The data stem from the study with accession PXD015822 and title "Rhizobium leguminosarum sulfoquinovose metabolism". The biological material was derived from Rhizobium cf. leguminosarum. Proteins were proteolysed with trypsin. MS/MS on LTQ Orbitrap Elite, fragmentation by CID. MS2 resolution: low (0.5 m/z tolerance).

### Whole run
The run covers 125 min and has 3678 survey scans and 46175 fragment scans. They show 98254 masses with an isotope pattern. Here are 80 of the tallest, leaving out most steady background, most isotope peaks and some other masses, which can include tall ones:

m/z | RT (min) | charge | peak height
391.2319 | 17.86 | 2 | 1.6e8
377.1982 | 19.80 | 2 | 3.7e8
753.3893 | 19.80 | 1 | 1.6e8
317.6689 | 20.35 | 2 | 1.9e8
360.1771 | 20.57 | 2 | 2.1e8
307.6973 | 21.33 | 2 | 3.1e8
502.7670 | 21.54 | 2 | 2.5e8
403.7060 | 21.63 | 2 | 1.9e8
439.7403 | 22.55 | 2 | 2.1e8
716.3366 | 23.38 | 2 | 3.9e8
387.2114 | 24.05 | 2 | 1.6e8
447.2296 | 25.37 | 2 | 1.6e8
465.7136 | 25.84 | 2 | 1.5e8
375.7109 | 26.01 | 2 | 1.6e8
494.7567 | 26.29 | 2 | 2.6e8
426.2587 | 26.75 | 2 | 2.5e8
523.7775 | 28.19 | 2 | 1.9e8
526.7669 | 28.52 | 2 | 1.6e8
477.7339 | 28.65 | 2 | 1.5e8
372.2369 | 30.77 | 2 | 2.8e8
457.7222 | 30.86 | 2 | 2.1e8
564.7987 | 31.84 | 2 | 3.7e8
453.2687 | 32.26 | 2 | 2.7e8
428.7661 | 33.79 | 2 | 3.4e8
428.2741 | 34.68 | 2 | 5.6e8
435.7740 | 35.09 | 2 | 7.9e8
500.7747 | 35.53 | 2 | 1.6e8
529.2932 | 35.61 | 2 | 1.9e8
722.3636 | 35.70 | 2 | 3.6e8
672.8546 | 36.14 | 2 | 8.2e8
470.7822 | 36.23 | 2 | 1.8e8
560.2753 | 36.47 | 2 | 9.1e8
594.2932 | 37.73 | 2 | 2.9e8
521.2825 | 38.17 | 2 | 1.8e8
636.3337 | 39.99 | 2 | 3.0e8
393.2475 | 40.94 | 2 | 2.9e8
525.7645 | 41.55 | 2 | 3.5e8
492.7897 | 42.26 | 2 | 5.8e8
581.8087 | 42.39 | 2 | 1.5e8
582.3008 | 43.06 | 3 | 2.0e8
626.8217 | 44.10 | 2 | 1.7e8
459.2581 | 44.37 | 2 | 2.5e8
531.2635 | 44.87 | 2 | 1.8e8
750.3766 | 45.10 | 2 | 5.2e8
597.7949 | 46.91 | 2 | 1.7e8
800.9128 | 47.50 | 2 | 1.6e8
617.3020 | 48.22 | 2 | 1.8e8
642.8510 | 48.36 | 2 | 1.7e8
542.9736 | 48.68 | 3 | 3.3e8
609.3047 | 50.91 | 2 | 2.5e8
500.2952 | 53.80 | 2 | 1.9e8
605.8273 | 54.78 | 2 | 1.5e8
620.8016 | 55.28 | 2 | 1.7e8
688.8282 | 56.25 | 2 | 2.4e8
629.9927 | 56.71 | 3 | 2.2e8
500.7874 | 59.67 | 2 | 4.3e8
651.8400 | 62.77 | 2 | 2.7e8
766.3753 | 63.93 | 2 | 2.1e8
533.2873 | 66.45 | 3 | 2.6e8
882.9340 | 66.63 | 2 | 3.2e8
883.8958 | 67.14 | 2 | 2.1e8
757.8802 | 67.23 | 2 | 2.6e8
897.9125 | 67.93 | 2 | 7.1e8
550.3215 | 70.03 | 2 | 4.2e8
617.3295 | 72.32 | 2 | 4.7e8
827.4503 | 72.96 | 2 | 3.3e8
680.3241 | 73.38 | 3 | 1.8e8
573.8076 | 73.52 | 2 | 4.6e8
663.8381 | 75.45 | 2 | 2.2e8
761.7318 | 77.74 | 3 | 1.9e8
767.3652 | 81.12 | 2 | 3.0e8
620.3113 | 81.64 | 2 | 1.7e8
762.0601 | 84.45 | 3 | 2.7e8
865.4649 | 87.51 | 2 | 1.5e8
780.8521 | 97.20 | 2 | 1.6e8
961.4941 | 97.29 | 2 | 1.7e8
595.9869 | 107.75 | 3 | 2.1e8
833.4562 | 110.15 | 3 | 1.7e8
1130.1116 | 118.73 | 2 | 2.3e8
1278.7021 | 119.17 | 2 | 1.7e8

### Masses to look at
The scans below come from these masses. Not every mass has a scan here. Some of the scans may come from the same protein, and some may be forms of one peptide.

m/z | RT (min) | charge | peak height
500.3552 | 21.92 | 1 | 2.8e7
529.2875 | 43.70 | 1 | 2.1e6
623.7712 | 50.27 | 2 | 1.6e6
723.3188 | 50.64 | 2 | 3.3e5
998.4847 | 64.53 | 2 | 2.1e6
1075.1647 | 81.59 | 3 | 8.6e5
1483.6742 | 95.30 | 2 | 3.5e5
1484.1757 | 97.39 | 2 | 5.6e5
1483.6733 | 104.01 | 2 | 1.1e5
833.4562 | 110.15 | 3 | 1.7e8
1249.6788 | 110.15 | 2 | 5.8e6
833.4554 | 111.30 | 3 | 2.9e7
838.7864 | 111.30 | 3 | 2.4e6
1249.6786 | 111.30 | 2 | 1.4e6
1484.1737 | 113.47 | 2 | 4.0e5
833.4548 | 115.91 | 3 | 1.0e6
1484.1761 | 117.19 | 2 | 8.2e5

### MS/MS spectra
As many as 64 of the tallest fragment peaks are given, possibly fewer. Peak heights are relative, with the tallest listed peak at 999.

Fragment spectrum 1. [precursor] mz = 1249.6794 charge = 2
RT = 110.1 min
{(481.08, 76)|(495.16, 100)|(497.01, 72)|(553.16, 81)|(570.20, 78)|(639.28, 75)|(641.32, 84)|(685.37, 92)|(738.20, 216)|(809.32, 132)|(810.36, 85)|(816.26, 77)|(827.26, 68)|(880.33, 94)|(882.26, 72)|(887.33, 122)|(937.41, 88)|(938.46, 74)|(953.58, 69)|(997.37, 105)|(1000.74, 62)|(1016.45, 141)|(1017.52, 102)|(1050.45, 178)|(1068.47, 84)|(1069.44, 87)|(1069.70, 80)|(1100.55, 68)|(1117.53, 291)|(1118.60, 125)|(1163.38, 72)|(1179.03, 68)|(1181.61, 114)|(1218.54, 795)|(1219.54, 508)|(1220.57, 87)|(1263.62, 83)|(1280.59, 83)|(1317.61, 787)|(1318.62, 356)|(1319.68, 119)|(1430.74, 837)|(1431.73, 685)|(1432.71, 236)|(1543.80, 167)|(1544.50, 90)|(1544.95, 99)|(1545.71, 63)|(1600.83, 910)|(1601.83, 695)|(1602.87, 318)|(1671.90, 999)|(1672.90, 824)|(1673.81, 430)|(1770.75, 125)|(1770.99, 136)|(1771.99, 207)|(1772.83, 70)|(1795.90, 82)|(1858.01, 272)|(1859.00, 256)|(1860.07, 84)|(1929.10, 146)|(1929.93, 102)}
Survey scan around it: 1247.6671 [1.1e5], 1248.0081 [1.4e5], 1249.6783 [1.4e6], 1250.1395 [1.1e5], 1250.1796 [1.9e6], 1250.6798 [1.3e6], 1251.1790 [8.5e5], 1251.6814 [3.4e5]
Peak identities: 685.37 y6 | 816.26 y7 | 887.33 y8 | 1016.45 y9 | 1117.53 y10 | 1218.54 y11 | 1317.61 y12 | 1430.74 y13 | 1543.80 y14 | 1600.83 y15 | 1671.90 y16 | 1770.99 y17 | 1858.01 y18 | 1929.10 y19 | 1000.74 y20(2+) | 1179.03 y23(2+) | 570.20 b6 | 641.32 b7 | 1068.47 b12 | 1181.61 b13 | 1280.59 b14 | 1100.55 y10-17 | 481.08 b5-18 | 553.16 b6-17 | 809.32 b9-18 | 880.33 b10-18 | 937.41 b11-18 | 1050.45 b12-18 | 1263.62 b14-17 | 1795.90 b19-18 | 1017.52 y9 iso1 | 1118.60 y10 iso1 | 1219.54 y11 iso1 | 1318.62 y12 iso1 | 1431.73 y13 iso1 | 1601.83 y15 iso1 | 1672.90 y16 iso1 | 1859.00 y18 iso1 | 1929.93 y19 iso1
Candidate peptides:
- AALQDAASVAGLLVTTEAMIAEKPK 99%
Protein: Chaperonin GroEL (groL, A0A7Y2W4X6, Rhizobium laguerreae)

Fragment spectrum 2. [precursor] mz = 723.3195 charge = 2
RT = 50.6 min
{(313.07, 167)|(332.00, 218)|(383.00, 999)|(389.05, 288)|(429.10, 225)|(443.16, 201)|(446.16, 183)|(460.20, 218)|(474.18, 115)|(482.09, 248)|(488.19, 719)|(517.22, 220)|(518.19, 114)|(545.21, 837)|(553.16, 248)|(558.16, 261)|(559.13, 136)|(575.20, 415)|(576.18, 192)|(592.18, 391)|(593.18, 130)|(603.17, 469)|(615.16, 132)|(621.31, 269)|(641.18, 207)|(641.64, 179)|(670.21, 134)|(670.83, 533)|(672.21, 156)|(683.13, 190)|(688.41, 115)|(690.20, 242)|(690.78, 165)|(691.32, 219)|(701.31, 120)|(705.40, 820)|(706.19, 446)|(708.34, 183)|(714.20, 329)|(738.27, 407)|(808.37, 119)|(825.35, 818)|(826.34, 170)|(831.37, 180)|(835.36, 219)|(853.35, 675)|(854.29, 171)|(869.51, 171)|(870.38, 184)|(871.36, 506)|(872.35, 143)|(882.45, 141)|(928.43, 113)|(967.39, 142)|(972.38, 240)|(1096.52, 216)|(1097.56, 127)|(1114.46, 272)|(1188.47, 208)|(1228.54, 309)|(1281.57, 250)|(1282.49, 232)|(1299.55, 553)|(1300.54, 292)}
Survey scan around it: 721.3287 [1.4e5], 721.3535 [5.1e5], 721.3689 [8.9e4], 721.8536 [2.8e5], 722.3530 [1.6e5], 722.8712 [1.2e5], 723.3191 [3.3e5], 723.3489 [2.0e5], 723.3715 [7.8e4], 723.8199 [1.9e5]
Peak identities: 332.00 y3 | 518.19 y4 | 575.20 y5 | 738.27 y6 | 825.35 y7 | 972.38 y8 | 1188.47 y10 | 474.18 b4 | 621.31 b5 | 708.34 b6 | 871.36 b7 | 928.43 b8 | 1114.46 b9 | 1228.54 b10 | 1299.55 b11 | 603.17 b5-18 | 690.20 b6-18 | 853.35 b7-18 | 1096.52 b9-18 | 1281.57 b11-18 | 446.16 a4 | 714.20 precursor-18(2+) | 576.18 y5 iso1 | 826.34 y7 iso1 | 872.35 b7 iso1 | 1097.56 b9-18 iso1 | 1300.54 b11 iso1
Candidate peptides:
- EKSEFSYGWNAQ 99%
Protein: Chaperonin GroEL (groL, A0A7Y2W4X6, Rhizobium laguerreae)

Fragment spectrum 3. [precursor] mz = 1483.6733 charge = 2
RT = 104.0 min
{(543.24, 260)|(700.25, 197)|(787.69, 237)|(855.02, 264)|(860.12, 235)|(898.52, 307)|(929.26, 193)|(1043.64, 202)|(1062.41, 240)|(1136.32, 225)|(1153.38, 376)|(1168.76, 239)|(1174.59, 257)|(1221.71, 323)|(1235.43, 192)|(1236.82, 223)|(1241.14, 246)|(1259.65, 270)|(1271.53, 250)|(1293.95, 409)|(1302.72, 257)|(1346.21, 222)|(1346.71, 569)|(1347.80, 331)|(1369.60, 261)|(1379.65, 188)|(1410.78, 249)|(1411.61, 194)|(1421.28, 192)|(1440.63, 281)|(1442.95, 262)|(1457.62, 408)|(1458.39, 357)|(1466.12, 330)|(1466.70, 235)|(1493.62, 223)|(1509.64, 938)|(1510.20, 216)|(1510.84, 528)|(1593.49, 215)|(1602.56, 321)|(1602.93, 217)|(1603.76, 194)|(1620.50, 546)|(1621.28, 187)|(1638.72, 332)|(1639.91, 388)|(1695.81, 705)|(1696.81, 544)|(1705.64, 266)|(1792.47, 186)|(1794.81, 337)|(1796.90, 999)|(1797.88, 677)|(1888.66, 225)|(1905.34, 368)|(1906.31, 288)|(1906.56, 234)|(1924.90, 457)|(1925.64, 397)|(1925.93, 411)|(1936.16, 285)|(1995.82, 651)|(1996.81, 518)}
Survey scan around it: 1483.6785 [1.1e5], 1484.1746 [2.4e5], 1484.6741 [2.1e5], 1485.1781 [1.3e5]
Peak identities: 543.24 y5 | 898.52 y9 | 1174.59 y11 | 1346.71 y13 | 1509.64 y14 | 1638.72 y15 | 1695.81 y16 | 1796.90 y17 | 1924.90 y18 | 1995.82 y19 | 1271.53 b11 | 1457.62 b13 | 1620.50 b14 | 1792.47 b16 | 1043.64 y10-18 | 1153.38 b10-17 | 1602.56 b14-18 | 1888.66 b17-17 | 1440.63 b13-17 or y26(2+) | 1347.80 y13 iso1 | 1639.91 y15 iso1 | 1696.81 y16 iso1 | 1797.88 y17 iso1 | 1996.81 y19 iso1
Candidate peptides:
- SEFSYGWNAQTGEYGDLYAQGVIDPAK 90%
Protein: Chaperonin GroEL (groL, A0A7Y2W4X6, Rhizobium laguerreae)

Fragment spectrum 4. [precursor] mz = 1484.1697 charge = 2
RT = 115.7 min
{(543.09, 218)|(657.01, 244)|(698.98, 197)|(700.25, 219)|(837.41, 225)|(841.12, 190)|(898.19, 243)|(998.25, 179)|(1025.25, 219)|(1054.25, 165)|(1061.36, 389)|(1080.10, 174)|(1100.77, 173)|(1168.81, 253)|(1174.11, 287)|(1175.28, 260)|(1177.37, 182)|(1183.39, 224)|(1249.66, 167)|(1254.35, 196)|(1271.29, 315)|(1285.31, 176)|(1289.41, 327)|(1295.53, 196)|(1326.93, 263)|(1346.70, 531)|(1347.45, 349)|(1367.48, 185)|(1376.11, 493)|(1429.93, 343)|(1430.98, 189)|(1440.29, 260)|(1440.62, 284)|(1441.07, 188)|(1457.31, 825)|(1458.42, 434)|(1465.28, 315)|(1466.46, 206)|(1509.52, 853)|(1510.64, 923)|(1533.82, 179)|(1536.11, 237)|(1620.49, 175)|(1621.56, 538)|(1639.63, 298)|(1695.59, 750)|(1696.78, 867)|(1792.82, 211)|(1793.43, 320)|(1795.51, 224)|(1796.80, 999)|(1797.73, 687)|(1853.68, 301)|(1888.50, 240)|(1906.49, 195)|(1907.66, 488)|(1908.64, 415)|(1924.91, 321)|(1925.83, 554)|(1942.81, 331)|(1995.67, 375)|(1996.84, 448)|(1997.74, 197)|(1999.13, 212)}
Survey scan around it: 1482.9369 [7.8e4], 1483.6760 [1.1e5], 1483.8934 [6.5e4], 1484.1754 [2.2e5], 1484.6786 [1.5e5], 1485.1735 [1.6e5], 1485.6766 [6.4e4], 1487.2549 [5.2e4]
Peak identities: 543.09 y5 | 698.98 y7 | 898.19 y9 | 1061.36 y10 | 1289.41 y12 | 1346.70 y13 | 1509.52 y14 | 1695.59 y16 | 1796.80 y17 | 1924.91 y18 | 1995.67 y19 | 998.25 y19(2+) | 1177.37 y22(2+) | 1376.11 y25(2+) | 1440.62 y26(2+) | 1621.56 b14 | 1793.43 b16 | 1906.49 b17 | 1025.25 b9-18 | 1254.35 b11-18 | 1440.29 b13-18 | 1888.50 b17-18 | 1510.64 y14 iso1 | 1696.78 y16 iso1 | 1797.73 y17 iso1 | 1996.84 y19 iso1
Candidate peptides:
- SEFSYGWN[Deamidated]AQTGEYGDLYAQGVIDPAK 45%
- SEFSYGWNAQ[Deamidated]TGEYGDLYAQGVIDPAK 10%
- anything else 45%
Protein: Chaperonin GroEL (groL, A0A7Y2W4X6, Rhizobium laguerreae), if the peptide is right

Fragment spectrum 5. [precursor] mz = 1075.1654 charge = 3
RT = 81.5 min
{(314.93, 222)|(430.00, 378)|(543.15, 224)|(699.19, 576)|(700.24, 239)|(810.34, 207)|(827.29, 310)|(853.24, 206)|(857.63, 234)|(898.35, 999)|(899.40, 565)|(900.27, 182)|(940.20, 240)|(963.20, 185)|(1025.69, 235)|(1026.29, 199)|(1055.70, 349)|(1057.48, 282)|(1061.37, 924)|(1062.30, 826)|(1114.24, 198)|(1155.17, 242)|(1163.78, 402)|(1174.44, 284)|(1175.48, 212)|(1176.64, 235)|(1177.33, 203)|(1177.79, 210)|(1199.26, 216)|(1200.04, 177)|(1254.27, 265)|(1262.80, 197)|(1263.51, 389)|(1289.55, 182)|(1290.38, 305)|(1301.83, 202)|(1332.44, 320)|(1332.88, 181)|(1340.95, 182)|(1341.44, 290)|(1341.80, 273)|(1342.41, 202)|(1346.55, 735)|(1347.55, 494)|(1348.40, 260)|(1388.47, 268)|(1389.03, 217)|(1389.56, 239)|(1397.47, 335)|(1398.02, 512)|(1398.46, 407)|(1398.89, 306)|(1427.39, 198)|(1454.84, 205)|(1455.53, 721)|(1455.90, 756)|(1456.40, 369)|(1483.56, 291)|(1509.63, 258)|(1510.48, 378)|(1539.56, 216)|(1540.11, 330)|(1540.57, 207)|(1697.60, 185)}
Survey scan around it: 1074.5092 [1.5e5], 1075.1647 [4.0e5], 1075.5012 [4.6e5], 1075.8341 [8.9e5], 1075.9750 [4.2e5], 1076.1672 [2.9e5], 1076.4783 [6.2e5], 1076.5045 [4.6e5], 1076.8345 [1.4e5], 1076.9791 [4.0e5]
Compared with scan 3, this peptide measures about 257.14 Da heavier. Recurring here: that scan's y5, y9, y11, y13 and y14.
Peak identities: 314.93 y3 | 430.00 y4 | 543.15 y5 | 699.19 y7 | 827.29 y8 | 898.35 y9 | 1061.37 y10 | 1174.44 y11 | 1289.55 y12 | 1346.55 y13 | 1509.63 y14 | 963.20 y18(2+) | 1055.70 y20(2+) | 1177.33 y22(2+) | 1301.83 y24(2+) | 1483.56 y27(2+) | 1114.24 b9 | 1427.39 b12 | 857.63 b15(2+) | 1163.78 b20(2+) | 1199.26 b21(2+) | 1263.51 b22(2+) | 1341.44 b24(2+) | 1398.02 b25(2+) | 1455.53 b26(2+) | 1539.56 b28(2+) | 810.34 y8-17 | 853.24 b7-18 | 1510.48 b13-18 | 1697.60 b15-17 | 1388.47 b25-18(2+) | 700.24 y7 iso1 | 899.40 y9 iso1 | 1175.48 y11 iso1 | 1347.55 y13 iso1
Candidate peptides:
- EKSEFSYGWNAQTGEYGDLYAQGVIDPAK 99%
Protein: Chaperonin GroEL (groL, A0A7Y2W4X6, Rhizobium laguerreae)

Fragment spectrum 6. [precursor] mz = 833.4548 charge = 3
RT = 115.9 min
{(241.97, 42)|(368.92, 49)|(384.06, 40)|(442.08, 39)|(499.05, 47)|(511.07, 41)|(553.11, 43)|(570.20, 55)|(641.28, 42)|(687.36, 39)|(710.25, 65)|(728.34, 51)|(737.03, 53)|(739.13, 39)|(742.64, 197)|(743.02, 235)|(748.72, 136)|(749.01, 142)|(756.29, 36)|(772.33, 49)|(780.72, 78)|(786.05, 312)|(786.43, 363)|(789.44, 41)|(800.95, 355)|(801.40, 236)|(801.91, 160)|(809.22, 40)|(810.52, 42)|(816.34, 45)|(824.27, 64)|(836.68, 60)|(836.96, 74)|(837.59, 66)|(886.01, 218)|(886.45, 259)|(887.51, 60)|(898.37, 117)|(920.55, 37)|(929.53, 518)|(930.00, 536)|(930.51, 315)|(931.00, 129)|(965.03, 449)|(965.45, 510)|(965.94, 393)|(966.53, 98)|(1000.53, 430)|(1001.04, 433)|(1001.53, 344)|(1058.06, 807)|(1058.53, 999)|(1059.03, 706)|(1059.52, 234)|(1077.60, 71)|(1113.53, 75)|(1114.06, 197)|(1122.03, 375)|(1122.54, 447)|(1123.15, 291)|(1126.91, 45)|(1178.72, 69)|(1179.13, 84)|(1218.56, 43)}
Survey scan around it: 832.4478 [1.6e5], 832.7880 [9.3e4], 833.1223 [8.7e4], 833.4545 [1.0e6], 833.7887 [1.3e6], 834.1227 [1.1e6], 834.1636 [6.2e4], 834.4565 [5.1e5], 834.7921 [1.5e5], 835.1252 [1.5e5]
Same neutral mass as scan 1, at another charge, but 6 min later. The peaks in common include that scan's b6, b7, y7, y11, y20(2+) and y23(2+).
Peak identities: 816.34 y7 | 1218.56 y11 | 800.95 y15(2+) | 836.68 y16(2+) | 886.45 y17(2+) | 930.00 y18(2+) | 965.45 y19(2+) | 1001.04 y20(2+) | 1058.53 y21(2+) | 1122.54 y22(2+) | 748.72 y22(3+) | 1179.13 y23(2+) | 786.43 y23(3+) | 384.06 b4 | 499.05 b5 | 570.20 b6 | 641.28 b7 | 728.34 b8 | 898.37 b10 | 920.55 y18-18(2+) | 710.25 b8-18
Candidate peptides:
- AALQDAASVAGLLVTTEAMIAEKPK 99%
Protein: Chaperonin GroEL (groL, A0A7Y2W4X6, Rhizobium laguerreae)

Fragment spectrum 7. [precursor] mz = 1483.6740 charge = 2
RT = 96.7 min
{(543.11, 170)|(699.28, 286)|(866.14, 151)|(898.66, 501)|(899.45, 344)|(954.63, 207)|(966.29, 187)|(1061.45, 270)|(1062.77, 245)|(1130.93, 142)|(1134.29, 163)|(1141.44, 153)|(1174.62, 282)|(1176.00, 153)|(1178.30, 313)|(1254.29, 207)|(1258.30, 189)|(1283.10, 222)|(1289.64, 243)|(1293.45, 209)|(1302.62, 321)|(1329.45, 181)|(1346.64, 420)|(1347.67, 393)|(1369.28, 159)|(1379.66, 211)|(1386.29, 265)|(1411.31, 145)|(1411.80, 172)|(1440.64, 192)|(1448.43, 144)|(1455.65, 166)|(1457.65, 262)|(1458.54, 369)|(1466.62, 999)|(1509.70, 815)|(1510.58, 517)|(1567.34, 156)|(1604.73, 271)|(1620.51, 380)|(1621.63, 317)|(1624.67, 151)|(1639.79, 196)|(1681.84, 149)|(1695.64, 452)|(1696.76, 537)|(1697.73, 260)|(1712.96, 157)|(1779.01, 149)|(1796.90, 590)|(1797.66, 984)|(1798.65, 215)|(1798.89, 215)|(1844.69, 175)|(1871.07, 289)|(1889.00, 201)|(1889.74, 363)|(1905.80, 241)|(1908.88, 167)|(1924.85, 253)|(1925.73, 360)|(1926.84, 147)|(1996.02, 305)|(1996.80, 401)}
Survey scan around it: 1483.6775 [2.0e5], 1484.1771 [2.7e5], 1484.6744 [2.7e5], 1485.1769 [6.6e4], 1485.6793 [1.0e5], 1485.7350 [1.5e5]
The same precursor as scan 3, but 7 min earlier. Shared peaks include scan 3's y5, y11, y13, y14, y16, y17, y18 and y19.
Peak identities: 543.11 y5 | 699.28 y7 | 1061.45 y10 | 1174.62 y11 | 1289.64 y12 | 1346.64 y13 | 1509.70 y14 | 1695.64 y16 | 1796.90 y17 | 1924.85 y18 | 1996.02 y19 | 1457.65 b13 | 1620.51 b14 | 1905.80 b17 | 1254.29 b11-17 | 898.66 y9 or y17(2+) | 1440.64 b13-17 or y26(2+) | 1347.67 y13 iso1 | 1510.58 y14 iso1 | 1621.63 b14 iso1 | 1696.76 y16 iso1 | 1925.73 y18 iso1
Candidate peptides:
- SEFSYGWNAQTGEYGDLYAQGVIDPAK 99%
Protein: Chaperonin GroEL (groL, A0A7Y2W4X6, Rhizobium laguerreae)

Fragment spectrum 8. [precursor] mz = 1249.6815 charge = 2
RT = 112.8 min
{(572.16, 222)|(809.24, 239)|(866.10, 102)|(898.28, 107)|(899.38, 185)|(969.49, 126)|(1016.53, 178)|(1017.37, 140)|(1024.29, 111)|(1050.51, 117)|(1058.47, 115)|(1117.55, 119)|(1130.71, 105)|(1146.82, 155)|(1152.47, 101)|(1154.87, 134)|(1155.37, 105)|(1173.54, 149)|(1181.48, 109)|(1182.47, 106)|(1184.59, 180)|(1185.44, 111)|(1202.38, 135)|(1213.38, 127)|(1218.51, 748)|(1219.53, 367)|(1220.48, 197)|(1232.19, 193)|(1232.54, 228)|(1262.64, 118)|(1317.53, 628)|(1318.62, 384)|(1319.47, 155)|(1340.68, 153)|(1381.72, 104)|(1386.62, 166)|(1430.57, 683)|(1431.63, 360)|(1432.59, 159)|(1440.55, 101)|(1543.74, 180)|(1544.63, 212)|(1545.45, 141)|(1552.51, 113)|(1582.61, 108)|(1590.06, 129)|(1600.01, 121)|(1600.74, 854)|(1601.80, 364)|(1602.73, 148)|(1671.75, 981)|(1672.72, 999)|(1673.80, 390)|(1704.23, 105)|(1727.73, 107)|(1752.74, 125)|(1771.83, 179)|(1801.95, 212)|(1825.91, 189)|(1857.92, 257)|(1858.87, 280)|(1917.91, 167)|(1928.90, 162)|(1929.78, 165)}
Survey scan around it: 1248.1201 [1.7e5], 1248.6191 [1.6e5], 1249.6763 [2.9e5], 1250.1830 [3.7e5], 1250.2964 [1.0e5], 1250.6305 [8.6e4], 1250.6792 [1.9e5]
Same precursor as scan 1, but 3 min later. Recurring here: scan 1's y11, y12, y13, y14, y15, y16, y18 and y19.
Peak identities: 572.16 y5 | 1016.53 y9 | 1117.55 y10 | 1218.51 y11 | 1317.53 y12 | 1430.57 y13 | 1543.74 y14 | 1600.74 y15 | 1671.75 y16 | 1857.92 y18 | 1928.90 y19 | 898.28 b10 | 1181.48 b13 | 1381.72 b15 | 809.24 b9-18 | 1262.64 b14-18 | 1017.37 y9 iso1 | 1219.53 y11 iso1 | 1318.62 y12 iso1 | 1431.63 y13 iso1 | 1544.63 y14 iso1 | 1601.80 y15 iso1 | 1672.72 y16 iso1 | 1858.87 y18 iso1 | 1929.78 y19 iso1
Candidate peptides:
- AALQDAASVAGLLVTTEAMIAEKPK 99%
Protein: Chaperonin GroEL (groL, A0A7Y2W4X6, Rhizobium laguerreae)

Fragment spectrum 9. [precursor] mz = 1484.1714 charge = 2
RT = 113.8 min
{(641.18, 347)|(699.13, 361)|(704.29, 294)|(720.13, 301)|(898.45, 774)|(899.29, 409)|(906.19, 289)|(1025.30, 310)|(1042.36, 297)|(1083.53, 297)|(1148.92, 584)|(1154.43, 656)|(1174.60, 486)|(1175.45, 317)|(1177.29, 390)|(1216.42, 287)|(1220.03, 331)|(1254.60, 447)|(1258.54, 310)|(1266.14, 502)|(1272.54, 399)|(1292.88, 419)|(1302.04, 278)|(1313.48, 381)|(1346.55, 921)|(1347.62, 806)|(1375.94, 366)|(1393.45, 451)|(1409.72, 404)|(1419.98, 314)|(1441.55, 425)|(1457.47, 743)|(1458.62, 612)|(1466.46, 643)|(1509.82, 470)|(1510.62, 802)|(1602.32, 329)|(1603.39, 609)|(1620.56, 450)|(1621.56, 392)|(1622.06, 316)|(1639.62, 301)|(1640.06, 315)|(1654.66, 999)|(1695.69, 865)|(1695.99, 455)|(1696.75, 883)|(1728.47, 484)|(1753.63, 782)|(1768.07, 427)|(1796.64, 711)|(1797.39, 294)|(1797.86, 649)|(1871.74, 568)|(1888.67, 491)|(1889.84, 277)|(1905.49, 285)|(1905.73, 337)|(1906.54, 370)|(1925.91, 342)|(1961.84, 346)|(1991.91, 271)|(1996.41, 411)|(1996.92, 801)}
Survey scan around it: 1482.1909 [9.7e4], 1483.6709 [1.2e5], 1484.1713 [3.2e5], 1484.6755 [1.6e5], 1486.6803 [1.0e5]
Peak identities: 699.13 y7 | 898.45 y9 | 1174.60 y11 | 1346.55 y13 | 1509.82 y14 | 1695.69 y16 | 1796.64 y17 | 1925.91 y18 | 1996.92 y19 | 1148.92 y21(2+) | 1042.36 b9 | 1272.54 b11 | 1154.43 b10-17 | 899.29 y9 iso1 | 1175.45 y11 iso1 | 1347.62 y13 iso1
Candidate peptides:
- SEFSYGWNAQ[Deamidated]TGEYGDLYAQGVIDPAK 45%
- SEFSYGWNAQTGEYGDLYAQ[Deamidated]GVIDPAK 25%
- SEFSYGWNAQTGEYGDLYAQGVIDPAK as its M+1 isotope 5%
- anything else 25%
Protein: Chaperonin GroEL (groL, A0A7Y2W4X6, Rhizobium laguerreae), if the peptide is right

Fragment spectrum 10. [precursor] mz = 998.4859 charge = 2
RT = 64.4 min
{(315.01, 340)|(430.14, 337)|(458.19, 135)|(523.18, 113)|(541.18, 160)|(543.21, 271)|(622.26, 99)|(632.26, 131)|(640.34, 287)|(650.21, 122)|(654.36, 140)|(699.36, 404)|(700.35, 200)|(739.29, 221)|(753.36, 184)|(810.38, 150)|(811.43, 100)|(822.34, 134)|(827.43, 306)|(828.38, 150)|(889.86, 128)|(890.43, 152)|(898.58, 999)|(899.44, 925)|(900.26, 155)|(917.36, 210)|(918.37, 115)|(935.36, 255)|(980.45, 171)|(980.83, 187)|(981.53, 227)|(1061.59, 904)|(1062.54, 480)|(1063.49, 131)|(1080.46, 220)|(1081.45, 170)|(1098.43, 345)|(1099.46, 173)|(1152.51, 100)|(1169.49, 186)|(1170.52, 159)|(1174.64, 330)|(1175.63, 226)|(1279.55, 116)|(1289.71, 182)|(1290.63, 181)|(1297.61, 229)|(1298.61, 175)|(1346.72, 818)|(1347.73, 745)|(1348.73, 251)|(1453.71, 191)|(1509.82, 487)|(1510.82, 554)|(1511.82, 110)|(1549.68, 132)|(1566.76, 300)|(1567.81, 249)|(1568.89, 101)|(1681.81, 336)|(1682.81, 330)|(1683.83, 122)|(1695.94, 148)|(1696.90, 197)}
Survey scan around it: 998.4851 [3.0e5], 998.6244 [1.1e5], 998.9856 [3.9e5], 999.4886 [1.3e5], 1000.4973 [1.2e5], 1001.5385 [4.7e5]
Relative to scan 3, this peptide measures about 970.37 Da lighter. Shared peaks include scan 3's y5, y9, y11, y13, y14 and y16. Moved by the same mass: scan 3's b14 to 650.21 (b6 here), b16 to 822.34 (b8 here).
Peak identities: 315.01 y3 | 430.14 y4 | 543.21 y5 | 699.36 y7 | 827.43 y8 | 898.58 y9 | 1061.59 y10 | 1174.64 y11 | 1289.71 y12 | 1346.72 y13 | 1509.82 y14 | 1695.94 y16 | 650.21 b6 | 822.34 b8 | 935.36 b9 | 1098.43 b10 | 1169.49 b11 | 1297.61 b12 | 1453.71 b14 | 1566.76 b15 | 1681.81 b16 | 632.26 b6-18 | 917.36 b9-18 | 1080.46 b10-18 | 1152.51 b11-17 | 1279.55 b12-18 | 1549.68 b15-17 | 622.26 a6 | 700.35 y7 iso1 | 828.38 y8 iso1 | 1062.54 y10 iso1 | 1099.46 b10 iso1 | 1170.52 b11 iso1 | 1175.63 y11 iso1 | 1290.63 y12 iso1 | 1298.61 b12 iso1 | 1347.73 y13 iso1 | 1510.82 y14 iso1 | 1567.81 b15 iso1 | 1682.81 b16 iso1
Candidate peptides:
- AQTGEYGDLYAQGVIDPAK 99%
Protein: Chaperonin GroEL (groL, A0A7Y2W4X6, Rhizobium laguerreae)

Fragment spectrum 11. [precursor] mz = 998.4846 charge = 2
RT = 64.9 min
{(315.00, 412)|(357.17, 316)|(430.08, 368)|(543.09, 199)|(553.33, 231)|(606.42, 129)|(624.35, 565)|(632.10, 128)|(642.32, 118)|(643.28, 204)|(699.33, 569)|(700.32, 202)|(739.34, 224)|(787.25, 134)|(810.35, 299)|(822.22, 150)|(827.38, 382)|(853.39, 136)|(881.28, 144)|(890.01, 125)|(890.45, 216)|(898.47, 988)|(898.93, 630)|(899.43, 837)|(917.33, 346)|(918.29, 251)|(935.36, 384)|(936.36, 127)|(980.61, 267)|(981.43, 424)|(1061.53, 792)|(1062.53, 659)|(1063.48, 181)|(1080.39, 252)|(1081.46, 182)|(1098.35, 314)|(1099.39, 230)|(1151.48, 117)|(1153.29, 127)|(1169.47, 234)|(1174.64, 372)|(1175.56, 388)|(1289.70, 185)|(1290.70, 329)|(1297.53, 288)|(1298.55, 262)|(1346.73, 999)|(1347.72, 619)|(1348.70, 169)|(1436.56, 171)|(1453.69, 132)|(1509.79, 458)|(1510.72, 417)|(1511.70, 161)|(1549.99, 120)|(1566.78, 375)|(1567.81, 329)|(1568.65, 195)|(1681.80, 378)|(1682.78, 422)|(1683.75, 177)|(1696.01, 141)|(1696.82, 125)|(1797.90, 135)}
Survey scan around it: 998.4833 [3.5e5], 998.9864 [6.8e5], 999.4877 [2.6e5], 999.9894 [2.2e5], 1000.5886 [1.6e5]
Same precursor as scan 10. Recurring here: scan 10's y8, y9, y10, y11, y12, y13, y14 and y16.
Peak identities: 315.00 y3 | 430.08 y4 | 543.09 y5 | 642.32 y6 | 699.33 y7 | 827.38 y8 | 898.47 y9 | 1061.53 y10 | 1174.64 y11 | 1289.70 y12 | 1346.73 y13 | 1509.79 y14 | 1696.01 y16 | 898.93 y17(2+) | 822.22 b8 | 935.36 b9 | 1098.35 b10 | 1169.47 b11 | 1297.53 b12 | 1453.69 b14 | 1566.78 b15 | 1681.80 b16 | 810.35 y8-17 | 632.10 b6-18 | 917.33 b9-18 | 1080.39 b10-18 | 1151.48 b11-18 | 1436.56 b14-17 | 700.32 y7 iso1 | 918.29 b9-18 iso1 | 936.36 b9 iso1 | 1062.53 y10 iso1 | 1099.39 b10 iso1 | 1298.55 b12 iso1 | 1347.72 y13 iso1 | 1510.72 y14 iso1 | 1567.81 b15 iso1 | 1682.78 b16 iso1 | 1696.82 y16 iso1
Candidate peptides:
- AQTGEYGDLYAQGVIDPAK 99%
Protein: Chaperonin GroEL (groL, A0A7Y2W4X6, Rhizobium laguerreae)

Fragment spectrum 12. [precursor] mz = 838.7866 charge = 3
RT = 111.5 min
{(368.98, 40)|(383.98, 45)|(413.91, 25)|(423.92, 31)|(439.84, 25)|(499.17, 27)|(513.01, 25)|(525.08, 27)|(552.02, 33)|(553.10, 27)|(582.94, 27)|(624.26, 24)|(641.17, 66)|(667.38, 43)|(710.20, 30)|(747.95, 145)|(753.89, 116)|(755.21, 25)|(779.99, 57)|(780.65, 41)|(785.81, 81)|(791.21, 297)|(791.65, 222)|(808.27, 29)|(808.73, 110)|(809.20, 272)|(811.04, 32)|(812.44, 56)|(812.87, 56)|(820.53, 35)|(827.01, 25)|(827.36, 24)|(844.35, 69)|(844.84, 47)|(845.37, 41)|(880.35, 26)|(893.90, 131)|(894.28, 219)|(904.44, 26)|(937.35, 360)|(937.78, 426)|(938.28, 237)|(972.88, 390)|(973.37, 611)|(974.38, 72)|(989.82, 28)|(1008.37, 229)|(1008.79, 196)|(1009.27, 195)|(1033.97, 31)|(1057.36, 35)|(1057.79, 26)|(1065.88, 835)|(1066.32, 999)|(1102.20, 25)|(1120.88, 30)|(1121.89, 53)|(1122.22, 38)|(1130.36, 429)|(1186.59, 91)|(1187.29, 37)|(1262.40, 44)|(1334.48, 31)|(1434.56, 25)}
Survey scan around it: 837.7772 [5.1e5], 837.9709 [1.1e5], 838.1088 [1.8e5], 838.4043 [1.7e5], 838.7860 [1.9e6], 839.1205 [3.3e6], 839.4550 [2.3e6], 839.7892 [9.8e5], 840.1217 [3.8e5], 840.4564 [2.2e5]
Against scan 6, this peptide measures about 16.00 Da heavier. Recurring here: that scan's b5. Shifted by that mass, divided by the ion's charge: scan 6's y15(2+) to 809.20, y17(2+) to 894.28, y18(2+) to 937.78, y19(2+) to 973.37, y21(2+) to 1066.32.
Peak identities: 780.65 y14(2+) | 809.20 y15(2+) | 894.28 y17(2+) | 937.78 y18(2+) | 973.37 y19(2+) | 1008.37 y20(2+) | 1066.32 y21(2+) | 1130.36 y22(2+) | 753.89 y22(3+) | 1186.59 y23(2+) | 791.65 y23(3+) | 499.17 b5 | 827.36 b9 | 747.95 y22-18(3+) | 624.26 b7-17 | 880.35 b10-18 | 785.81 y23-18(3+) or y23-17(3+)
Candidate peptides:
- AALQDAASVAGLLVTTEAM[Oxidation]IAEKPK 90%
Protein: Chaperonin GroEL (groL, A0A7Y2W4X6, Rhizobium laguerreae)

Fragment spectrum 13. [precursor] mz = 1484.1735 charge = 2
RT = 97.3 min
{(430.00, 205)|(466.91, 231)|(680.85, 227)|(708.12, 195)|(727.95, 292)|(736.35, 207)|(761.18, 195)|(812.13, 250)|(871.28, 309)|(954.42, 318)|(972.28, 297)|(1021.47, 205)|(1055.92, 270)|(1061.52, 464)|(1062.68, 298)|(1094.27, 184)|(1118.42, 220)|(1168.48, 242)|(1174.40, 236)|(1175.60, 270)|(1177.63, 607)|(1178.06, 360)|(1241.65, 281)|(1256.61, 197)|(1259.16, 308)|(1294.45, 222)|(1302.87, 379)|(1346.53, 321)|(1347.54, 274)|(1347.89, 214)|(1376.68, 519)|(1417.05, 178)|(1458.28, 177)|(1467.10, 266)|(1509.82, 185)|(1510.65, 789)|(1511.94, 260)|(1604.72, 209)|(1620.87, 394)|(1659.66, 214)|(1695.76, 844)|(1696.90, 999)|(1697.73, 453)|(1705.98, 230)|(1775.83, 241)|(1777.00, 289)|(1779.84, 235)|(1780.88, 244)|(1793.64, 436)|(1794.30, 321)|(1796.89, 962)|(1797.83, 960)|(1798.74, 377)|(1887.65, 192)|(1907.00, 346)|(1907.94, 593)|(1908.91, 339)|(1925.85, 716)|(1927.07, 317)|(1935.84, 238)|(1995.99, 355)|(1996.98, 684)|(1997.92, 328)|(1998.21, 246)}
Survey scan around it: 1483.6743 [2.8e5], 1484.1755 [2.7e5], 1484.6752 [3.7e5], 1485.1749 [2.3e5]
Relative to scan 7, the neutral mass is about 1.00 Da heavier. Shared peaks include that scan's y10, y11, y13, y14, y16, y17 and y19.
Peak identities: 430.00 y4 | 1061.52 y10 | 1174.40 y11 | 1346.53 y13 | 1509.82 y14 | 1695.76 y16 | 1796.89 y17 | 1995.99 y19 | 1055.92 y20(2+) | 1177.63 y22(2+) | 1259.16 y23(2+) | 1302.87 y24(2+) | 972.28 b8 | 1793.64 b16 | 1779.84 y17-17 | 1168.48 y22-18(2+) | 954.42 b8-18 | 1604.72 b14-17 | 1775.83 b16-18 | 1062.68 y10 iso1 | 1347.54 y13 iso1 | 1696.90 y16 iso1 | 1777.00 b16-18 iso1 | 1780.88 y17-17 iso1 | 1797.83 y17 iso1
Candidate peptides:
- SEFSYGWN[Deamidated]AQTGEYGDLYAQGVIDPAK 55%
- SEFSYGWNAQ[Deamidated]TGEYGDLYAQGVIDPAK 15%
- SEFSYGWNAQTGEYGDLYAQ[Deamidated]GVIDPAK 10%
- anything else 20%
Protein: Chaperonin GroEL (groL, A0A7Y2W4X6, Rhizobium laguerreae), if the peptide is right

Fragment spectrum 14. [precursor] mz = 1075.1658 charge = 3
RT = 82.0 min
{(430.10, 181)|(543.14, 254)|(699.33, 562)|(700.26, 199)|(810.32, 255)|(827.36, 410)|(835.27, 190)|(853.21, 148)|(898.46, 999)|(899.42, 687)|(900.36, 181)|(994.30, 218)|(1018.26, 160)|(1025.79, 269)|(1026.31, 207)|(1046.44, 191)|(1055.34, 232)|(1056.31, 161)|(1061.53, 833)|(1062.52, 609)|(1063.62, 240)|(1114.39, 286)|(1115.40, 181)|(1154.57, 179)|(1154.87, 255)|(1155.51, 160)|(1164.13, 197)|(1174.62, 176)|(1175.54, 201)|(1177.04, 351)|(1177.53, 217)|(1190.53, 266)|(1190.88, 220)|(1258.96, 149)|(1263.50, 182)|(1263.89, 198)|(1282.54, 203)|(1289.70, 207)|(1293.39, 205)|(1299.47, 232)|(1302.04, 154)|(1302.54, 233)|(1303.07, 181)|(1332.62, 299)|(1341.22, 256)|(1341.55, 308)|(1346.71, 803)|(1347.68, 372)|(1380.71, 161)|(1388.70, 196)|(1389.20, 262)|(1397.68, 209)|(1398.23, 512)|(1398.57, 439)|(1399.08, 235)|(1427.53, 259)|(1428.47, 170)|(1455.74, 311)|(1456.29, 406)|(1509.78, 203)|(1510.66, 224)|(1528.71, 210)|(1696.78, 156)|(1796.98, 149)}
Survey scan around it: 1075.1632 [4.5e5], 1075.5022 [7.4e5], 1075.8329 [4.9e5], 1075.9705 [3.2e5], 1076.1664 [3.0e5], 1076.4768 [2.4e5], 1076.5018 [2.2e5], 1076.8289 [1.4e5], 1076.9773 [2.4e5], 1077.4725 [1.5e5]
The same precursor as scan 5. Shared peaks include scan 5's y9, y10, y11, y12, y13, y14, y20(2+) and y22(2+).
Peak identities: 430.10 y4 | 543.14 y5 | 699.33 y7 | 827.36 y8 | 898.46 y9 | 1061.53 y10 | 1174.62 y11 | 1289.70 y12 | 1346.71 y13 | 1509.78 y14 | 1055.34 y20(2+) | 1177.04 y22(2+) | 1258.96 y23(2+) | 1302.54 y24(2+) | 1114.39 b9 | 1299.47 b11 | 1427.53 b12 | 1528.71 b13 | 1263.50 b22(2+) | 1341.55 b24(2+) | 1397.68 b25(2+) | 810.32 y8-17 | 1046.44 y20-18(2+) | 853.21 b7-18 | 1510.66 b13-18 | 1154.57 b20-18(2+) | 1388.70 b25-18(2+) | 1282.54 b23-18(2+) or b11-17 | 700.26 y7 iso1 | 899.42 y9 iso1 | 1062.52 y10 iso1 | 1115.40 b9 iso1 | 1347.68 y13 iso1 | 1428.47 b12 iso1
Candidate peptides:
- EKSEFSYGWNAQTGEYGDLYAQGVIDPAK 99%
Protein: Chaperonin GroEL (groL, A0A7Y2W4X6, Rhizobium laguerreae)

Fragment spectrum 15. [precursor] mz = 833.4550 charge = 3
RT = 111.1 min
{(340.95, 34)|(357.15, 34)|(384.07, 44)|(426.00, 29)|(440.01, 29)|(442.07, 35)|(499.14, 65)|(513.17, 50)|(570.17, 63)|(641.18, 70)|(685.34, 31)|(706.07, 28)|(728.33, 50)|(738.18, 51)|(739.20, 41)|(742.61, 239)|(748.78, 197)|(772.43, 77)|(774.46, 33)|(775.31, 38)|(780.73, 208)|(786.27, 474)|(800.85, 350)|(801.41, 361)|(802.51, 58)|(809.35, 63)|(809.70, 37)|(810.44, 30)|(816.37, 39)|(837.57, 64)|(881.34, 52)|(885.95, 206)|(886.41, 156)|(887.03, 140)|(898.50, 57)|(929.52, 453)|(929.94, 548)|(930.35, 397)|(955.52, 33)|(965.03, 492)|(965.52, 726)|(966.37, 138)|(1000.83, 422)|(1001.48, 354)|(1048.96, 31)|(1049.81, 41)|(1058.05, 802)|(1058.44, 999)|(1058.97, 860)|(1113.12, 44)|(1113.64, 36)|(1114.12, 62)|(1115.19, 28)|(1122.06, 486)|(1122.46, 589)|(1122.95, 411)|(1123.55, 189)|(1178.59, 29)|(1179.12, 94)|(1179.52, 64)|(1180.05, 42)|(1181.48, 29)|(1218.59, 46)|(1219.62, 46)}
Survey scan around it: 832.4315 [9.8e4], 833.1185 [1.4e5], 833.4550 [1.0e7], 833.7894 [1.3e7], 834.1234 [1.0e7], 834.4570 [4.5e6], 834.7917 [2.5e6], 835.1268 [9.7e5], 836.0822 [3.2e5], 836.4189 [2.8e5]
The same precursor as scan 6, but 5 min earlier. Recurring here: scan 6's y18(2+), y19(2+), y20(2+), y21(2+), y22(2+), y22(3+), y23(2+) and y23(3+).
Peak identities: 685.34 y6 | 816.37 y7 | 1218.59 y11 | 772.43 y14(2+) | 801.41 y15(2+) | 885.95 y17(2+) | 929.94 y18(2+) | 965.52 y19(2+) | 1000.83 y20(2+) | 1058.44 y21(2+) | 1122.46 y22(2+) | 748.78 y22(3+) | 1179.12 y23(2+) | 786.27 y23(3+) | 499.14 b5 | 570.17 b6 | 728.33 b8 | 898.50 b10 | 955.52 b11 | 809.35 b9-18
Candidate peptides:
- AALQDAASVAGLLVTTEAMIAEKPK 99%
Protein: Chaperonin GroEL (groL, A0A7Y2W4X6, Rhizobium laguerreae)

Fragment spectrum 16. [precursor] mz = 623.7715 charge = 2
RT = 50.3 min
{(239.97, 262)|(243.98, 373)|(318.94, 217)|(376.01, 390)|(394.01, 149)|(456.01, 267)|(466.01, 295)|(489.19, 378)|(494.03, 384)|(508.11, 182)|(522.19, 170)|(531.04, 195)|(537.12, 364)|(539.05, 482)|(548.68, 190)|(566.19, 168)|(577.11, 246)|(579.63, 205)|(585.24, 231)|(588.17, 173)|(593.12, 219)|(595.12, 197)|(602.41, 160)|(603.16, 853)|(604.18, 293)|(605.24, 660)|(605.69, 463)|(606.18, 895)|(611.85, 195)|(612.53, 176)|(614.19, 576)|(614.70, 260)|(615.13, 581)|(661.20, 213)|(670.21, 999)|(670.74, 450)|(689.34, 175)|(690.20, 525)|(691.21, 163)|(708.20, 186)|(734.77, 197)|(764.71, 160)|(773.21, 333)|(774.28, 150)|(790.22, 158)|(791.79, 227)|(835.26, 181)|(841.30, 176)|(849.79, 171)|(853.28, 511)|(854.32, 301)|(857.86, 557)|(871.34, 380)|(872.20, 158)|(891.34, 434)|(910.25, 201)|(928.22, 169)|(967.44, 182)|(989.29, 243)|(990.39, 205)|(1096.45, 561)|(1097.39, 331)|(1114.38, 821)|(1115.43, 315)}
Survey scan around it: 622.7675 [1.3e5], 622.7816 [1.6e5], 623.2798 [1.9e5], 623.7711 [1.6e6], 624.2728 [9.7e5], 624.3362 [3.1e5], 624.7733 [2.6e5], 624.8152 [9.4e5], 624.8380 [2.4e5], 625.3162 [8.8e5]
Against scan 2, the neutral mass is about 199.10 Da lighter. Recurring here: scan 2's b6, b7, b8 and b9. Moved by the same mass: scan 2's y4 to 318.94 (y2 here), y5 to 376.01 (y3 here), y6 to 539.05 (y4 here), y8 to 773.21 (y6 here), y10 to 989.29 (y8 here).
Peak identities: 318.94 y2 | 376.01 y3 | 539.05 y4 | 773.21 y6 | 989.29 y8 | 708.20 b6 | 871.34 b7 | 928.22 b8 | 1114.38 b9 | 522.19 y4-17 | 239.97 b2-18 | 456.01 b4-18 | 603.16 b5-18 | 690.20 b6-18 | 853.28 b7-18 | 910.25 b8-18 | 614.70 precursor-18(2+) | 774.28 y6 iso1 | 854.32 b7-18 iso1 | 872.20 b7 iso1 | 1115.43 b9 iso1
Candidate peptides:
- EKSEFSYGWN 99%
Protein: Chaperonin GroEL (groL, A0A7Y2W4X6, Rhizobium laguerreae)

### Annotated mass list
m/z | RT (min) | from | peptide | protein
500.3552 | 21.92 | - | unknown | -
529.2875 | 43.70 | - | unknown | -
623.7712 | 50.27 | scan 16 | EKSEFSYGWN | groL
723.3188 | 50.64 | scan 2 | EKSEFSYGWNAQ | groL
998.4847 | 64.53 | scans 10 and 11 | AQTGEYGDLYAQGVIDPAK | groL
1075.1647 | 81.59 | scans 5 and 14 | EKSEFSYGWNAQTGEYGDLYAQGVIDPAK | groL
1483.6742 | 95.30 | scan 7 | SEFSYGWNAQTGEYGDLYAQGVIDPAK | groL
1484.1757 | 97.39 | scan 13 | SEFSYGWN[Deamidated]AQTGEYGDLYAQGVIDPAK (uncertain) | groL, if the peptide is right
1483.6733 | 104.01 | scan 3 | SEFSYGWNAQTGEYGDLYAQGVIDPAK | groL
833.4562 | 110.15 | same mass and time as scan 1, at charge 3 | AALQDAASVAGLLVTTEAMIAEKPK | groL
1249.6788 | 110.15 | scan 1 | AALQDAASVAGLLVTTEAMIAEKPK | groL
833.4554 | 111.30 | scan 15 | AALQDAASVAGLLVTTEAMIAEKPK | groL
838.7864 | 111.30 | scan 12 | AALQDAASVAGLLVTTEAM[Oxidation]IAEKPK | groL
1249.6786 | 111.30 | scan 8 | AALQDAASVAGLLVTTEAMIAEKPK | groL
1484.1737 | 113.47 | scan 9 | SEFSYGWNAQ[Deamidated]TGEYGDLYAQGVIDPAK (only a guess) | groL, if the peptide is right
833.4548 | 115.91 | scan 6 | AALQDAASVAGLLVTTEAMIAEKPK | groL
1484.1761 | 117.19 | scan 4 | SEFSYGWN[Deamidated]AQTGEYGDLYAQGVIDPAK (only a guess) | groL, if the peptide is right

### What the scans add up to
- Scans 1, 2, 3, 5, 6, 7, 8, 10, 11, 12, 14, 15 and 16: 6 peptides of Chaperonin GroEL (groL, A0A7Y2W4X6, Rhizobium laguerreae). These scans cover residues 471-499 and 503-527 of its 542 residues. Scans 4, 9 and 13 may belong here too.